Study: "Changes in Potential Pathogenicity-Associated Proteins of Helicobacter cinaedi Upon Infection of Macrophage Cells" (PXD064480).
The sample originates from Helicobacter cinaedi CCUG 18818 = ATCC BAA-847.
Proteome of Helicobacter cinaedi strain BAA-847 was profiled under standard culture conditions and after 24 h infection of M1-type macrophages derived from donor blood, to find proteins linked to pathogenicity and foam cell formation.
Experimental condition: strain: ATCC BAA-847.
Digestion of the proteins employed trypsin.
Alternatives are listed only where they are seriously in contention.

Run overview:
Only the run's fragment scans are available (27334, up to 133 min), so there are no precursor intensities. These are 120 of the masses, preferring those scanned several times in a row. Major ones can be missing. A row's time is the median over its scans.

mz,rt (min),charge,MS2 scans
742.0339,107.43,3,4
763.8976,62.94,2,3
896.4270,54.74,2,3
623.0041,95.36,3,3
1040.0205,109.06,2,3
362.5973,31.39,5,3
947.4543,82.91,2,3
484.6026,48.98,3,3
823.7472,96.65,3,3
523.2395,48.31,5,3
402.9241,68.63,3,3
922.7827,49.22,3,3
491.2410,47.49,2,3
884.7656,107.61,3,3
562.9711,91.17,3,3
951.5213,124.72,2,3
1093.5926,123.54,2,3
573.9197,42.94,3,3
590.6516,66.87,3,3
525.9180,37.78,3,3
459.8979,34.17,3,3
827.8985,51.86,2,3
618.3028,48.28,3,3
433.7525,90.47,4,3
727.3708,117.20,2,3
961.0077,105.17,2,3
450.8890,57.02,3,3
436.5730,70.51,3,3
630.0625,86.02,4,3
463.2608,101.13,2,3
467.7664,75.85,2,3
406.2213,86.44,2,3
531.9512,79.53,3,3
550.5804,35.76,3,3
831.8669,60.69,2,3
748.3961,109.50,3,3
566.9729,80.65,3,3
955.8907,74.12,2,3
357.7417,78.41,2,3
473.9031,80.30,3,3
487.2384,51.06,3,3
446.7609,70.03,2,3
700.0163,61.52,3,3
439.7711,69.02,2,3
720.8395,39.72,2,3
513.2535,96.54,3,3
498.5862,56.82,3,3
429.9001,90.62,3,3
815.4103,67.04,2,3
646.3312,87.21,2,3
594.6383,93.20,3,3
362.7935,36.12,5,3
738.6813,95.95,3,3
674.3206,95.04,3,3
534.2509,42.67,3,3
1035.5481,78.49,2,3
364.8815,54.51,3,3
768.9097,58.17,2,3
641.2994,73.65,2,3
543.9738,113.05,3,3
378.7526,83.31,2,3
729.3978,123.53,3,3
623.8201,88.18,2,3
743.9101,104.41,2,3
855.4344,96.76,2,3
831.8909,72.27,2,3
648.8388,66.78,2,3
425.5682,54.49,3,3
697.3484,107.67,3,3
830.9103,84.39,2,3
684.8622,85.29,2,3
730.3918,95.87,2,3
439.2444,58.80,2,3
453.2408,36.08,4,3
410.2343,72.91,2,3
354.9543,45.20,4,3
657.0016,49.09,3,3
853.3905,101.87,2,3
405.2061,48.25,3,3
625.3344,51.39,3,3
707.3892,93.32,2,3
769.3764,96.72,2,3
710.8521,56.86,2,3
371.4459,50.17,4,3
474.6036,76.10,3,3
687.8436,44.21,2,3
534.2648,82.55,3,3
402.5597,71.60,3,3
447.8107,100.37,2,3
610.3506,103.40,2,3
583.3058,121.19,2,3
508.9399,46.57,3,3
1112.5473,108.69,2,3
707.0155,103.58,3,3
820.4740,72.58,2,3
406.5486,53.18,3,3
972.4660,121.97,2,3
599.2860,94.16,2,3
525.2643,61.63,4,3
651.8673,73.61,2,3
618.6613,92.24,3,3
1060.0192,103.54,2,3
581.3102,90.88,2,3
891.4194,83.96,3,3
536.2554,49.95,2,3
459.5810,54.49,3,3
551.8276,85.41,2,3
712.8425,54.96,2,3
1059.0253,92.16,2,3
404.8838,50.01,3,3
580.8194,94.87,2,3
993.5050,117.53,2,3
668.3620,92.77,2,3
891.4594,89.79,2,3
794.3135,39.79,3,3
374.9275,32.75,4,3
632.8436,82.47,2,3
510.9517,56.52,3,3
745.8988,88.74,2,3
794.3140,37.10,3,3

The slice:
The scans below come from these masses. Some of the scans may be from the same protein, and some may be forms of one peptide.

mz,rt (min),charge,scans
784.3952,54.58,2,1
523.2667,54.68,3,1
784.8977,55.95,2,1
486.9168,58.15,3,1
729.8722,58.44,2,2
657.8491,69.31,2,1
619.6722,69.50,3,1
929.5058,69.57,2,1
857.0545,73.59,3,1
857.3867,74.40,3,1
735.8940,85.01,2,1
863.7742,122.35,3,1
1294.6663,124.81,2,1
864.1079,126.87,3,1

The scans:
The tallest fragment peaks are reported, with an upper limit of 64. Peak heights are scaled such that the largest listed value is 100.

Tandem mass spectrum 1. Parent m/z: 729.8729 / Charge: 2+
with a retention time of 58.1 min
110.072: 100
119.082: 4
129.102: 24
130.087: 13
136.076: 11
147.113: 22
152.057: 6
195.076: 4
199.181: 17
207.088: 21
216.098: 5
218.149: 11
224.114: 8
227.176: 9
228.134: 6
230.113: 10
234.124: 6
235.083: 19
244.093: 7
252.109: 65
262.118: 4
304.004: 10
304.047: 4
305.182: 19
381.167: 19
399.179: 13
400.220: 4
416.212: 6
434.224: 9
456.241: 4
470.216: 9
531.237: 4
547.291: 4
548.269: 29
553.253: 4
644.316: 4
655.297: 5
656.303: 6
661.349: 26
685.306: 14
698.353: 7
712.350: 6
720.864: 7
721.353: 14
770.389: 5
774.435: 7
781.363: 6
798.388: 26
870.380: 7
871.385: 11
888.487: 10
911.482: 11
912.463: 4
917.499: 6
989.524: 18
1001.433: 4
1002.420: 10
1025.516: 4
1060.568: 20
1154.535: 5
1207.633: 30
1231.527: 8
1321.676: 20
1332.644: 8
What each peak is: 147.113 = y1; 218.149 = y2; 305.182 = y3; 434.224 = y4; 548.269 = y5; 661.349 = y6; 774.435 = y7; 888.487 = y8; 989.524 = y9; 1060.568 = y10; 1207.633 = y11; 1321.676 = y12; 252.109 = b2; 399.179 = b3; 470.216 = b4; 685.306 = b6; 798.388 = b7; 911.482 = b8; 456.241 = b8^2; 1025.516 = b9; 129.102 = y1-H2O; 130.087 = y1-NH3; 416.212 = y4-H2O; 531.237 = y5-NH3; 235.083 = b2-NH3; 381.167 = b3-H2O; 553.253 = b5-H2O; 781.363 = b7-NH3; 224.114 = a2; 720.864 = precursor-H2O^2; 721.353 = precursor-NH3^2; 199.181 = int(II-CO); 216.098 = int(TN); 227.176 = int(II); 228.134 = int(NI); 234.124 = int(NF-CO); 244.093 = int(NE); 262.118 = int(NF); 400.220 = int(ATNI); 110.072 = imm. H
Candidates, best first:
1. HNFATNIINESAK | 99%

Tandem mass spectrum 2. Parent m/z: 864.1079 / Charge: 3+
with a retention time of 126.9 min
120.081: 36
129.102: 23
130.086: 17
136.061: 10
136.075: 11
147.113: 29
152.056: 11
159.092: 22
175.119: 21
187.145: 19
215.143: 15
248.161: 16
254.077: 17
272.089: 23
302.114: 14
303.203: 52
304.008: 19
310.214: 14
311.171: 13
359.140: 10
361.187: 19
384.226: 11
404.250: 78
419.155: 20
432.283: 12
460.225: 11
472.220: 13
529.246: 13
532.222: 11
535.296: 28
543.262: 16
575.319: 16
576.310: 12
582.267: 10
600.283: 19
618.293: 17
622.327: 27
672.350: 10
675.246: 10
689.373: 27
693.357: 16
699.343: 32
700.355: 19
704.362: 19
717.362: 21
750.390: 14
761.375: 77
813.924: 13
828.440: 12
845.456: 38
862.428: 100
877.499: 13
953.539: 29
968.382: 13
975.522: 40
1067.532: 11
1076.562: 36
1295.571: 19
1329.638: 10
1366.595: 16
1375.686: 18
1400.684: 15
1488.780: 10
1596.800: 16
What each peak is: 175.119 = y1; 361.187 = y3; 575.319 = y5; 704.362 = y6; 761.375 = y7; 862.428 = y8; 975.522 = y9; 1076.562 = y10; 1375.686 = y13; 1488.780 = y14; 1329.638 = b12; 1400.684 = b13; 622.327 = y12-NH3^2; 272.089 = b3-H2O; 419.155 = b4-H2O; 1596.800 = b15-H2O; 120.081 = imm. F
Candidates, best first:
1. DSSFVN[Deamidated]SILHLDALTITGETLGER via the M+1 peak | 90%

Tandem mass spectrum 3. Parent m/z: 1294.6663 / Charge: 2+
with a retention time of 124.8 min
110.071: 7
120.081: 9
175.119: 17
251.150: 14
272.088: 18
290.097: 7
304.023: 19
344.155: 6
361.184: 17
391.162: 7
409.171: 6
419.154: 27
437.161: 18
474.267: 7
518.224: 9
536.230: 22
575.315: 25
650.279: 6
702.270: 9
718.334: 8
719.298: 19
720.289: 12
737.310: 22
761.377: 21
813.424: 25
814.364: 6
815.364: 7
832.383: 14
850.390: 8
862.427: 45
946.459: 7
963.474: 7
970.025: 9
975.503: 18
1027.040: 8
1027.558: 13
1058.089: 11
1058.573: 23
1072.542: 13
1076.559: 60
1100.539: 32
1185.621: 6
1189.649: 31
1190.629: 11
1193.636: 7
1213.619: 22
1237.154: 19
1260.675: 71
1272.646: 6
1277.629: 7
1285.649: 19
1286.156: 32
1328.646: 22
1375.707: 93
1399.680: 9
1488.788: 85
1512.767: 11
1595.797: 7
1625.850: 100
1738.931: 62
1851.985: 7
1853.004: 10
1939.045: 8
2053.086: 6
What each peak is: 175.119 = y1; 361.184 = y3; 474.267 = y4; 575.315 = y5; 761.377 = y7; 862.427 = y8; 975.503 = y9; 1076.559 = y10; 1189.649 = y11; 1260.675 = y12; 1375.707 = y13; 1488.788 = y14; 1625.850 = y15; 813.424 = y15^2; 1738.931 = y16; 1939.045 = y18; 970.025 = y18^2; 2053.086 = y19; 1027.040 = y19^2; 1193.636 = y22^2; 1237.154 = y23^2; 290.097 = b3; 437.161 = b4; 536.230 = b5; 650.279 = b6; 737.310 = b7; 850.390 = b8; 963.474 = b9; 1100.539 = b10; 1213.619 = b11; 1328.646 = b12; 1399.680 = b13; 1512.767 = b14; 344.155 = y3-NH3; 272.088 = b3-H2O; 419.154 = b4-H2O; 518.224 = b5-H2O; 719.298 = b7-H2O; 720.289 = b7-NH3; 832.383 = b8-H2O; 946.459 = b9-NH3; 1595.797 = b15-H2O; 409.171 = a4; 1072.542 = a10; 1185.621 = a11; 1285.649 = precursor-H2O^2; 1286.156 = precursor-NH3^2; 251.150 = int(LH); 110.071 = imm. H; 120.081 = imm. F
Candidates, best first:
1. DSSFVNSILHLDALTITGETLGER | 99%

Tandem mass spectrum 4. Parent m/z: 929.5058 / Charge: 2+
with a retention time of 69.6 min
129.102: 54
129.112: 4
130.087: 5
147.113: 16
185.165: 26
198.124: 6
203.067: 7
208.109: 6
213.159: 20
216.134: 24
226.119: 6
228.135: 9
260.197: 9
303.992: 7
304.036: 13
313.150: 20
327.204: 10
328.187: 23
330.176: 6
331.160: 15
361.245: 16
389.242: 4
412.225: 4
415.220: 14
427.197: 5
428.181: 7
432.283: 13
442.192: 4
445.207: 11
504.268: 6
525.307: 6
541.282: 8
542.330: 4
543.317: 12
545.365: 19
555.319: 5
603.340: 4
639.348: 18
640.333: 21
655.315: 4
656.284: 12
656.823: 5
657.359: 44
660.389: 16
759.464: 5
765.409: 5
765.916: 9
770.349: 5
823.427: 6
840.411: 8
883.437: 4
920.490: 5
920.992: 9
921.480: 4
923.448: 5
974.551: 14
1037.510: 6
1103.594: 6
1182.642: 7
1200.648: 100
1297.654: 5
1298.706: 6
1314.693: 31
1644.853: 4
What each peak is: 147.113 = y1; 260.197 = y2; 361.245 = y3; 432.283 = y4; 545.365 = y5; 660.389 = y6; 759.464 = y7; 974.551 = y9; 1103.594 = y10; 1200.648 = y11; 1314.693 = y12; 765.409 = y14^2; 1644.853 = y15; 213.159 = b2; 328.187 = b3; 415.220 = b4; 543.317 = b5; 657.359 = b6; 656.823 = b12^2; 129.102 = y1-H2O; 130.087 = y1-NH3; 1182.642 = y11-H2O; 1297.654 = y12-NH3; 525.307 = b5-H2O; 639.348 = b6-H2O; 640.333 = b6-NH3; 185.165 = a2; 920.490 = precursor-NH3^2; 198.124 = int(SK-H2O); 203.067 = int(DS); 216.134 = int(SK); 228.135 = int(QV); 313.150 = int(DSK-H2O); 330.176 = int(SKN); 331.160 = int(DSK); 428.181 = int(NPES); 442.192 = int(PESQ); 445.207 = int(DSKN); 765.916 = y14^2+i; 920.992 = precursor-NH3^2+i
Candidates, best first:
1. IVDSKNPESQVDLATLK via the M+1 peak | 99%

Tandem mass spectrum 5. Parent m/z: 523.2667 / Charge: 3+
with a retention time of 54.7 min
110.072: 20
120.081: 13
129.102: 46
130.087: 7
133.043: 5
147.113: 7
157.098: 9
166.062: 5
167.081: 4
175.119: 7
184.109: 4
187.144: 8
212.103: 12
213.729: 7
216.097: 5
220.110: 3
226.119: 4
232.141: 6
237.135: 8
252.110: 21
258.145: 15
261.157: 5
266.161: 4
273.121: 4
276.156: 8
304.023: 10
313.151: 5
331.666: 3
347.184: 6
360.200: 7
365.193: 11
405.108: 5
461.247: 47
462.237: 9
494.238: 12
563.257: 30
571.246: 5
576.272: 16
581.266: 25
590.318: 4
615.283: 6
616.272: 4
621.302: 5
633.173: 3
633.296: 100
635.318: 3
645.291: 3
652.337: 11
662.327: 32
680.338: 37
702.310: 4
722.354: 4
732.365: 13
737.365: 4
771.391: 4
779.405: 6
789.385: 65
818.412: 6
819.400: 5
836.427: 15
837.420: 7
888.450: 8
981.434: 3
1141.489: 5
What each peak is: 175.119 = y1; 232.141 = y2; 360.200 = y3; 461.247 = y4; 576.272 = y5; 633.296 = y6; 732.365 = y7; 789.385 = y8; 888.450 = y9; 252.110 = b2; 365.193 = b3; 494.238 = b4; 581.266 = b5; 680.338 = b6; 779.405 = b7; 836.427 = b8; 615.283 = y6-H2O; 616.272 = y6-NH3; 347.184 = b3-H2O; 563.257 = b5-H2O; 662.327 = b6-H2O; 331.666 = b6-H2O^2; 818.412 = b8-H2O; 819.400 = b8-NH3; 652.337 = a6; 129.102 = int(VG-CO); 157.098 = int(VG); 110.072 = imm. H
Candidates, best first:
1. HNLESVVGVGDTQGR | 99%

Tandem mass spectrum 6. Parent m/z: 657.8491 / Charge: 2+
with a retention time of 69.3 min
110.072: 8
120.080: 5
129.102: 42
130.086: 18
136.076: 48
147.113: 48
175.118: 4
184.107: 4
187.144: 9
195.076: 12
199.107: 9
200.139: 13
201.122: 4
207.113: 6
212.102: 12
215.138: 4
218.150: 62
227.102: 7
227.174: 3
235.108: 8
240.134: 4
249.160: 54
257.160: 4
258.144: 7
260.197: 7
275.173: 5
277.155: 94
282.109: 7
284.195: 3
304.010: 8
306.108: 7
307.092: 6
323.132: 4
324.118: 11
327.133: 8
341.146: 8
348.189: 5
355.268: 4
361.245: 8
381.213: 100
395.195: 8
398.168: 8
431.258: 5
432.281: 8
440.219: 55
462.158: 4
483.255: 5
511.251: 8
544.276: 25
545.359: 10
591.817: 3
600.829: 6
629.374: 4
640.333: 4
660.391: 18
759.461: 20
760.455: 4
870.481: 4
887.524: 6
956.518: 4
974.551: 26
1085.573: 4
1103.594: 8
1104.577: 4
What each peak is: 147.113 = y1; 260.197 = y2; 361.245 = y3; 432.281 = y4; 660.391 = y6; 759.461 = y7; 887.524 = y8; 974.551 = y9; 1103.594 = y10; 600.829 = y11^2; 212.102 = b2; 341.146 = b3; 129.102 = y1-H2O; 130.086 = y1-NH3; 591.817 = y11-H2O^2; 195.076 = b2-NH3; 323.132 = b3-H2O; 324.118 = b3-NH3; 184.107 = a2
Candidates, best first:
1. NPESQVDLATLK | 99%

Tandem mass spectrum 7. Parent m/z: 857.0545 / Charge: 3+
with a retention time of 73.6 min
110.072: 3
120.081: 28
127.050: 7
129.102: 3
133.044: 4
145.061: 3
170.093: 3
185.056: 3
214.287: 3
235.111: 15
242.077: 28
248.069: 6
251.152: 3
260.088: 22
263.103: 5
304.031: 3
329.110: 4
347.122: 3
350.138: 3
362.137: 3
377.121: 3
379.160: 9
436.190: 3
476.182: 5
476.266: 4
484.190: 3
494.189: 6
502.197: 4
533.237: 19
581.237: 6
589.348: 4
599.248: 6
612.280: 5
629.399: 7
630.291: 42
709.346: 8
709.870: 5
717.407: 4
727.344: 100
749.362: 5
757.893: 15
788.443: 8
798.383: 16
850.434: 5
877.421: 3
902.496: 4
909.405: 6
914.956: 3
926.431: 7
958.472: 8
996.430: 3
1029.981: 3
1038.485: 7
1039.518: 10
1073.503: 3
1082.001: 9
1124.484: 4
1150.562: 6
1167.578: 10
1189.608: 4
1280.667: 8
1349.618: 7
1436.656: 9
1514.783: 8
What each peak is: 436.190 = y3; 533.237 = y4; 630.291 = y5; 727.344 = y6; 798.383 = y7; 926.431 = y8; 1039.518 = y9; 1167.578 = y10; 1280.667 = y11; 1514.783 = y13; 757.893 = y13^2; 850.434 = y15^2; 914.956 = y16^2; 958.472 = y17^2; 1038.485 = y18^2; 1082.001 = y19^2; 145.061 = b2; 260.088 = b3; 494.189 = b5; 129.102 = y1-H2O; 612.280 = y5-H2O; 909.405 = y8-NH3; 1150.562 = y10-NH3; 1029.981 = y18-NH3^2; 127.050 = b2-H2O; 242.077 = b3-H2O; 476.182 = b5-H2O; 248.069 = int(SC[Carbamidomethyl]); 251.152 = int(HL); 263.103 = int(DF); 350.138 = int(SDF); 581.237 = int(PPPC[Carbamidomethyl]E); 589.348 = int(PHLQI); 717.407 = int(PHLQIQ); 110.072 = imm. H; 120.081 = imm. F; 133.044 = imm. C(cam)
Candidates, best first:
1. GSDFSC[Carbamidomethyl]SEANPHLQIQAPPPC[Carbamidomethyl]EK | 99%

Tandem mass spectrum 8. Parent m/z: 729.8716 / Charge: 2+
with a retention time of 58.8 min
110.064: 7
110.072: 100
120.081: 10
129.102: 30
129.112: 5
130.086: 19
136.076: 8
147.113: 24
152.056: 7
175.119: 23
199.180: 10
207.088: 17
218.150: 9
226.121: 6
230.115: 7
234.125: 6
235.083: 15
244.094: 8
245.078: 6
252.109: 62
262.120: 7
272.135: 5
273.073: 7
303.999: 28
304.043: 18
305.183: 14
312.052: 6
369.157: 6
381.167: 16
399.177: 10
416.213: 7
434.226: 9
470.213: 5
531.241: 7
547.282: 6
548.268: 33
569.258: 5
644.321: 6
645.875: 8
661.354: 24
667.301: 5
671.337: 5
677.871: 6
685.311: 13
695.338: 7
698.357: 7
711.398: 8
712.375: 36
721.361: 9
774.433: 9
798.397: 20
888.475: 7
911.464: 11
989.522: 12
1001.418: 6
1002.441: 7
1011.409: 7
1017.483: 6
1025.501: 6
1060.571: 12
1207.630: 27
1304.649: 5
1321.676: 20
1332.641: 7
The same precursor as scan 1. Shared peaks include scan 1's y5, y6, y7, y8, y9, y10, y11 and y12.
What each peak is: 147.113 = y1; 218.150 = y2; 305.183 = y3; 434.226 = y4; 548.268 = y5; 661.354 = y6; 774.433 = y7; 888.475 = y8; 989.522 = y9; 1060.571 = y10; 1207.630 = y11; 1321.676 = y12; 252.109 = b2; 399.177 = b3; 470.213 = b4; 685.311 = b6; 798.397 = b7; 911.464 = b8; 1025.501 = b9; 129.102 = y1-H2O; 130.086 = y1-NH3; 416.213 = y4-H2O; 531.241 = y5-NH3; 644.321 = y6-NH3; 1304.649 = y12-NH3; 235.083 = b2-NH3; 381.167 = b3-H2O; 667.301 = b6-H2O; 721.361 = precursor-NH3^2; 234.125 = int(NF-CO); 244.094 = int(NE); 262.120 = int(NF); 110.072 = imm. H; 120.081 = imm. F
Candidates, best first:
1. HNFATNIINESAK | 99%

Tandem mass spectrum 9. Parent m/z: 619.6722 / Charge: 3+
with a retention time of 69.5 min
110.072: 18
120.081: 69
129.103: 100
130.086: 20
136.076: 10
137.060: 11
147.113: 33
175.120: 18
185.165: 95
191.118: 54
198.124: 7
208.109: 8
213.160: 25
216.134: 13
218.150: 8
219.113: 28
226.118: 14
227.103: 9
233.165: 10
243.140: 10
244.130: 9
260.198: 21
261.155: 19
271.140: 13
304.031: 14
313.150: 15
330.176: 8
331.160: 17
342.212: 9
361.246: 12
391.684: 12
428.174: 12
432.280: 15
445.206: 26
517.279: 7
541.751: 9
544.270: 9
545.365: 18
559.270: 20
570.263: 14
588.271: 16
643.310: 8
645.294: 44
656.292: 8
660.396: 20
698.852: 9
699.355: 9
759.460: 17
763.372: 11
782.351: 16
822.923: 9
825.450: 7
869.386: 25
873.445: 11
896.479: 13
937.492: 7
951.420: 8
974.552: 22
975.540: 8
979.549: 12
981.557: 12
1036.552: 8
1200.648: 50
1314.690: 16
Against scan 6, the neutral mass is about 542.31 Da heavier. Shared peaks include scan 6's y1, y2, y3, y4, y6, y7 and y9.
What each peak is: 147.113 = y1; 260.198 = y2; 361.246 = y3; 432.280 = y4; 545.365 = y5; 660.396 = y6; 759.460 = y7; 974.552 = y9; 1200.648 = y11; 1314.690 = y12; 822.923 = y15^2; 213.160 = b2; 129.103 = y1-H2O; 130.086 = y1-NH3; 185.165 = a2; 313.150 = int(DSK-H2O); 330.176 = int(SKN); 331.160 = int(DSK); 445.206 = int(DSKN); 656.292 = int(PESQVD)
Candidates, best first:
1. IVDSKNPESQVDLATLK | 99%

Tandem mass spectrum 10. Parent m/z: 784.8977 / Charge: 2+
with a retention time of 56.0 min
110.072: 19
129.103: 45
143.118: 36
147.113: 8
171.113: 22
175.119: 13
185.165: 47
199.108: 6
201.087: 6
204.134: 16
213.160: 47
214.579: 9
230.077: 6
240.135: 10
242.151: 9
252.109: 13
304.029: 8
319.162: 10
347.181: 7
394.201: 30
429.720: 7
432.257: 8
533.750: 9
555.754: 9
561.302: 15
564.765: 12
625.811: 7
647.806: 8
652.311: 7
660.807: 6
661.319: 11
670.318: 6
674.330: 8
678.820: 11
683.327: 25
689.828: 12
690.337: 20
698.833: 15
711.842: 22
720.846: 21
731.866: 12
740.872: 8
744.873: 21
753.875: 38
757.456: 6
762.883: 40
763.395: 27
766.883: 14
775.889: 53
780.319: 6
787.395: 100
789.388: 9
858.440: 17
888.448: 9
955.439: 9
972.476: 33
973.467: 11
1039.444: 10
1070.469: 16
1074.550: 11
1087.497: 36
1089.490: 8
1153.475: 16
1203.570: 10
What each peak is: 175.119 = y1; 789.388 = y8; 888.448 = y9; 1074.550 = y11; 252.109 = b2; 347.181 = b3-H2O; 775.889 = precursor-NH3^2; 110.072 = imm. H
Candidates, best first:
1. HNLESVVGVGDTQGR via the M+1 peak | 55%

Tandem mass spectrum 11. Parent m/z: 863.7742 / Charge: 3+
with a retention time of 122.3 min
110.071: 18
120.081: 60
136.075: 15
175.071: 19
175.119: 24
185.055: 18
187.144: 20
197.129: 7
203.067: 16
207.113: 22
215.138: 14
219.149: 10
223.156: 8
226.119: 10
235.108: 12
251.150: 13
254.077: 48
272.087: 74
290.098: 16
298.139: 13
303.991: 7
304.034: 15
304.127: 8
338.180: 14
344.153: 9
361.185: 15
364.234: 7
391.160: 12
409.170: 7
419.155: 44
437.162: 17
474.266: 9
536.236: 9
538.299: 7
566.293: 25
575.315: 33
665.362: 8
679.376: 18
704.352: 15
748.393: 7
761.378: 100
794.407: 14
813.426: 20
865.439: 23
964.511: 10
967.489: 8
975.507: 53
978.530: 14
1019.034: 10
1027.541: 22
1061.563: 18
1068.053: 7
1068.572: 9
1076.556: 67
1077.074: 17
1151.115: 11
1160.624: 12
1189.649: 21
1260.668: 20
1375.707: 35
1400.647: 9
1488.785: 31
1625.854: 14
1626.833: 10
Compared with scan 3, the neutral mass is about 0.98 Da heavier. Recurring here: that scan's y9, y10, y11, y12, y13, y14, y15 and y15^2. Shifted by that mass, divided by the ion's charge: that scan's b13 to 1400.647, y19^2 to 1027.541.
What each peak is: 175.119 = y1; 361.185 = y3; 474.266 = y4; 575.315 = y5; 704.352 = y6; 761.378 = y7; 975.507 = y9; 1076.556 = y10; 1189.649 = y11; 1260.668 = y12; 1375.707 = y13; 1488.785 = y14; 1625.854 = y15; 813.426 = y15^2; 1027.541 = y19^2; 1077.074 = y20^2; 203.067 = b2; 290.098 = b3; 437.162 = b4; 536.236 = b5; 1400.647 = b13; 344.153 = y3-NH3; 1019.034 = y19-NH3^2; 1068.572 = y20-NH3^2; 185.055 = b2-H2O; 272.087 = b3-H2O; 419.155 = b4-H2O; 175.071 = a2; 409.170 = a4; 187.144 = int(LT-CO); 197.129 = int(LT-H2O); 207.113 = int(SF-CO); 215.138 = int(LT); 223.156 = int(LH-CO); 235.108 = int(SF); 251.150 = int(LH); 364.234 = int(ILH); 110.071 = imm. H; 120.081 = imm. F
Candidates, best first:
1. DSSFVN[Deamidated]SILHLDALTITGETLGER | 90%

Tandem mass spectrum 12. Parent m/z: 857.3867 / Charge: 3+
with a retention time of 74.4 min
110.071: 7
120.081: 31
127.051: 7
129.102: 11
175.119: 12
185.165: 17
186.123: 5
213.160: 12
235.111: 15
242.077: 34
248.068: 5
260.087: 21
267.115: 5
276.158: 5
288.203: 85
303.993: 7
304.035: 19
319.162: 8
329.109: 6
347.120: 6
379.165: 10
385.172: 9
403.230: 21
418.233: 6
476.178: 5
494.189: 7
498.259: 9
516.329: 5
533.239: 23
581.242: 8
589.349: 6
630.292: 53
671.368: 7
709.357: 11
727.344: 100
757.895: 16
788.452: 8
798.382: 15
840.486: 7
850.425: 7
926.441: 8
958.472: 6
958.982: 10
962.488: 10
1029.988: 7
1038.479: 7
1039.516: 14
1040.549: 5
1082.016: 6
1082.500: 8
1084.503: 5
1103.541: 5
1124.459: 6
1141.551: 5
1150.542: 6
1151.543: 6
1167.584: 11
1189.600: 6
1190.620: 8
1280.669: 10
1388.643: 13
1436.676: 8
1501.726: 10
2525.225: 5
What each peak is: 276.158 = y2; 533.239 = y4; 630.292 = y5; 727.344 = y6; 798.382 = y7; 926.441 = y8; 1039.516 = y9; 1167.584 = y10; 1280.669 = y11; 757.895 = y13^2; 850.425 = y15^2; 958.472 = y17^2; 1038.479 = y18^2; 260.087 = b3; 494.189 = b5; 129.102 = y1-H2O; 127.051 = b2-H2O; 242.077 = b3-H2O; 476.178 = b5-H2O; 248.068 = int(SC[Carbamidomethyl]); 581.242 = int(PPPC[Carbamidomethyl]E); 589.349 = int(PHLQI); 110.071 = imm. H; 120.081 = imm. F; 958.982 = y17^2+i
Candidates, best first:
1. GSDFSC[Carbamidomethyl]SEANPHLQIQAPPPC[Carbamidomethyl]EK via the M+1 peak | 98%

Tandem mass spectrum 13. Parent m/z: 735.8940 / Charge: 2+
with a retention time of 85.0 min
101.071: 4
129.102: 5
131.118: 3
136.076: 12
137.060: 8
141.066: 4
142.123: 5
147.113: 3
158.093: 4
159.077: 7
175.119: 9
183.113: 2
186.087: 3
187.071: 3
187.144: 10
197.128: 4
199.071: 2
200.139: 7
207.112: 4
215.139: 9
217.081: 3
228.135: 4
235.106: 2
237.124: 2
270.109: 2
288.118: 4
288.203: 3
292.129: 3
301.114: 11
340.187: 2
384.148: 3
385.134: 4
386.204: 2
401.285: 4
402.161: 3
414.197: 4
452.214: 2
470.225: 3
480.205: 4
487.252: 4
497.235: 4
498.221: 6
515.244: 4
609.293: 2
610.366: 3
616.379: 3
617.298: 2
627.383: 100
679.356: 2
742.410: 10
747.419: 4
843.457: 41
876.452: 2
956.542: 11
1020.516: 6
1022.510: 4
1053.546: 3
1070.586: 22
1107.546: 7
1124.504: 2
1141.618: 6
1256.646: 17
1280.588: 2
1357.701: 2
What each peak is: 175.119 = y1; 288.203 = y2; 401.285 = y3; 627.383 = y5; 742.410 = y6; 843.457 = y7; 956.542 = y8; 1070.586 = y9; 1141.618 = y10; 1256.646 = y11; 1357.701 = y12; 679.356 = y12^2; 215.139 = b2; 515.244 = b5; 158.093 = y1-NH3; 1053.546 = y9-NH3; 197.128 = b2-H2O; 497.235 = b5-H2O; 498.221 = b5-NH3; 187.144 = a2; 487.252 = a5; 159.077 = int(N[Deamidated]A-CO); 186.087 = int(AN); 187.071 = int(N[Deamidated]A); 199.071 = int(TN[Deamidated]-H2O); 200.139 = int(NI-CO); 217.081 = int(TN[Deamidated]); 228.135 = int(NI); 270.109 = int(TN[Deamidated]A-H2O); 288.118 = int(TN[Deamidated]A); 301.114 = int(N[Deamidated]AN); 340.187 = int(PEI); 402.161 = int(TN[Deamidated]AN); 414.197 = int(N[Deamidated]ANI)
Candidates, best first:
1. ITN[Deamidated]ANITDPEIIR | 99%

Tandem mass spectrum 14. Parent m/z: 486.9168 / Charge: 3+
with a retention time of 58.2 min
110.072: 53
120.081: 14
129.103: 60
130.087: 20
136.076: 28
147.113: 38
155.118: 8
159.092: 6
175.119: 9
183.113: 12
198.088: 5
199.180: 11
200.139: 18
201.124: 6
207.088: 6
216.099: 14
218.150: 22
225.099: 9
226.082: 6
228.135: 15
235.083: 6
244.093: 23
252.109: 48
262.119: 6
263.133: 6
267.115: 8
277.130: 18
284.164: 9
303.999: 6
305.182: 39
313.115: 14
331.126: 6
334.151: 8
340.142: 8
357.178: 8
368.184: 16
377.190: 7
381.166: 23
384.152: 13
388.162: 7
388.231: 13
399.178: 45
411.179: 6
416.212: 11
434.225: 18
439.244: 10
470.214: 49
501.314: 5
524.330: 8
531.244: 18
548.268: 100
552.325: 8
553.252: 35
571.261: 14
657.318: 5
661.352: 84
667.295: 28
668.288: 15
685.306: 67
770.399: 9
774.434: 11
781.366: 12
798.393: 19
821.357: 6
The same neutral mass as scan 8, in a different charge state. Shared peaks include scan 8's b7, y1, y2, y3, y4, y5, y6 and y7.
What each peak is: 147.113 = y1; 218.150 = y2; 305.182 = y3; 434.225 = y4; 548.268 = y5; 661.352 = y6; 774.434 = y7; 252.109 = b2; 399.178 = b3; 470.214 = b4; 571.261 = b5; 685.306 = b6; 798.393 = b7; 129.103 = y1-H2O; 130.087 = y1-NH3; 200.139 = y2-H2O; 201.124 = y2-NH3; 416.212 = y4-H2O; 531.244 = y5-NH3; 235.083 = b2-NH3; 381.166 = b3-H2O; 553.252 = b5-H2O; 277.130 = b5-H2O^2; 667.295 = b6-H2O; 334.151 = b6-H2O^2; 781.366 = b7-NH3; 770.399 = a7; 198.088 = int(TN-H2O); 216.099 = int(TN); 226.082 = int(NE-H2O); 228.135 = int(NI); 244.093 = int(NE); 262.119 = int(NF); 313.115 = int(NES-H2O); 331.126 = int(NES); 357.178 = int(INE); 110.072 = imm. H; 120.081 = imm. F
Candidates, best first:
1. HNFATNIINESAK | 99%

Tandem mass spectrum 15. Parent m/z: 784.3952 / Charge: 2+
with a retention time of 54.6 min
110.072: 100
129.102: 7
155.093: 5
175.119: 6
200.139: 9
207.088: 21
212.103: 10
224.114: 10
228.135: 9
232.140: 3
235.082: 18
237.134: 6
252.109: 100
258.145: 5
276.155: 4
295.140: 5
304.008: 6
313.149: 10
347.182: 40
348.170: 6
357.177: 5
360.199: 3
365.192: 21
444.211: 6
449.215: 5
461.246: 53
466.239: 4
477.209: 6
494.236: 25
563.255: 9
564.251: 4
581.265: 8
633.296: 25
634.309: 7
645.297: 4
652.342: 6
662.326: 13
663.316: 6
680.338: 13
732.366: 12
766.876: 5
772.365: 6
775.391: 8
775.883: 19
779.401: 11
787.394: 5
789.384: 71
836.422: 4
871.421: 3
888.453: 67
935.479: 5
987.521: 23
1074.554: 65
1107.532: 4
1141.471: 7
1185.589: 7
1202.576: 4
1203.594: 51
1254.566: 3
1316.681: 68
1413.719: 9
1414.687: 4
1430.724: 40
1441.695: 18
The same neutral mass as scan 5, in a different charge state and at about the same time. Recurring here: that scan's y1, y2, y3, y4, y6, y7, y8 and y9.
What each peak is: 175.119 = y1; 232.140 = y2; 360.199 = y3; 461.246 = y4; 633.296 = y6; 732.366 = y7; 789.384 = y8; 888.453 = y9; 987.521 = y10; 1074.554 = y11; 1203.594 = y12; 1316.681 = y13; 1430.724 = y14; 252.109 = b2; 365.192 = b3; 494.236 = b4; 581.265 = b5; 680.338 = b6; 779.401 = b7; 836.422 = b8; 1107.532 = b11; 772.365 = y8-NH3; 871.421 = y9-NH3; 1185.589 = y12-H2O; 235.082 = b2-NH3; 347.182 = b3-H2O; 348.170 = b3-NH3; 477.209 = b4-NH3; 563.255 = b5-H2O; 662.326 = b6-H2O; 663.316 = b6-NH3; 224.114 = a2; 466.239 = a4; 652.342 = a6; 775.391 = precursor-H2O^2; 775.883 = precursor-NH3^2; 200.139 = int(NL-CO); 228.135 = int(NL); 357.177 = int(NLE); 444.211 = int(NLES); 110.072 = imm. H
Candidates, best first:
1. HNLESVVGVGDTQGR | 99%

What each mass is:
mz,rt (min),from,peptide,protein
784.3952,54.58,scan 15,HNLESVVGVGDTQGR,ilvD
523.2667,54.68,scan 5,HNLESVVGVGDTQGR,ilvD
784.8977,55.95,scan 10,HNLESVVGVGDTQGR via the M+1 peak (uncertain),"ilvD, if the peptide is right"
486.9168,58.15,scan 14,HNFATNIINESAK,ilvD
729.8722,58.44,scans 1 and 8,HNFATNIINESAK,ilvD
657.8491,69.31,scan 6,NPESQVDLATLK,ilvD
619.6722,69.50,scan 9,IVDSKNPESQVDLATLK,ilvD
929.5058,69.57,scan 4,IVDSKNPESQVDLATLK via the M+1 peak,ilvD
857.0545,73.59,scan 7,GSDFSC[Carbamidomethyl]SEANPHLQIQAPPPC[Carbamidomethyl]EK,ilvD
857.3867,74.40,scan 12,GSDFSC[Carbamidomethyl]SEANPHLQIQAPPPC[Carbamidomethyl]EK via the M+1 peak,ilvD
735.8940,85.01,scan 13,ITN[Deamidated]ANITDPEIIR,ilvD
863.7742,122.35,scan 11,DSSFVN[Deamidated]SILHLDALTITGETLGER,ilvD
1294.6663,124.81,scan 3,DSSFVNSILHLDALTITGETLGER,ilvD
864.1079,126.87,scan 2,DSSFVN[Deamidated]SILHLDALTITGETLGER via the M+1 peak,ilvD

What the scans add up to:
- Scans 1, 2, 3, 4, 5, 6, 7, 8, 9, 11, 12, 13, 14 and 15: 7 peptides of Dihydroxy-acid dehydratase (ilvD, A0AAI8QGD6). These scans cover residues 379-395, 399-449 and 453-489 of its 683 residues. Scan 10 may belong here too.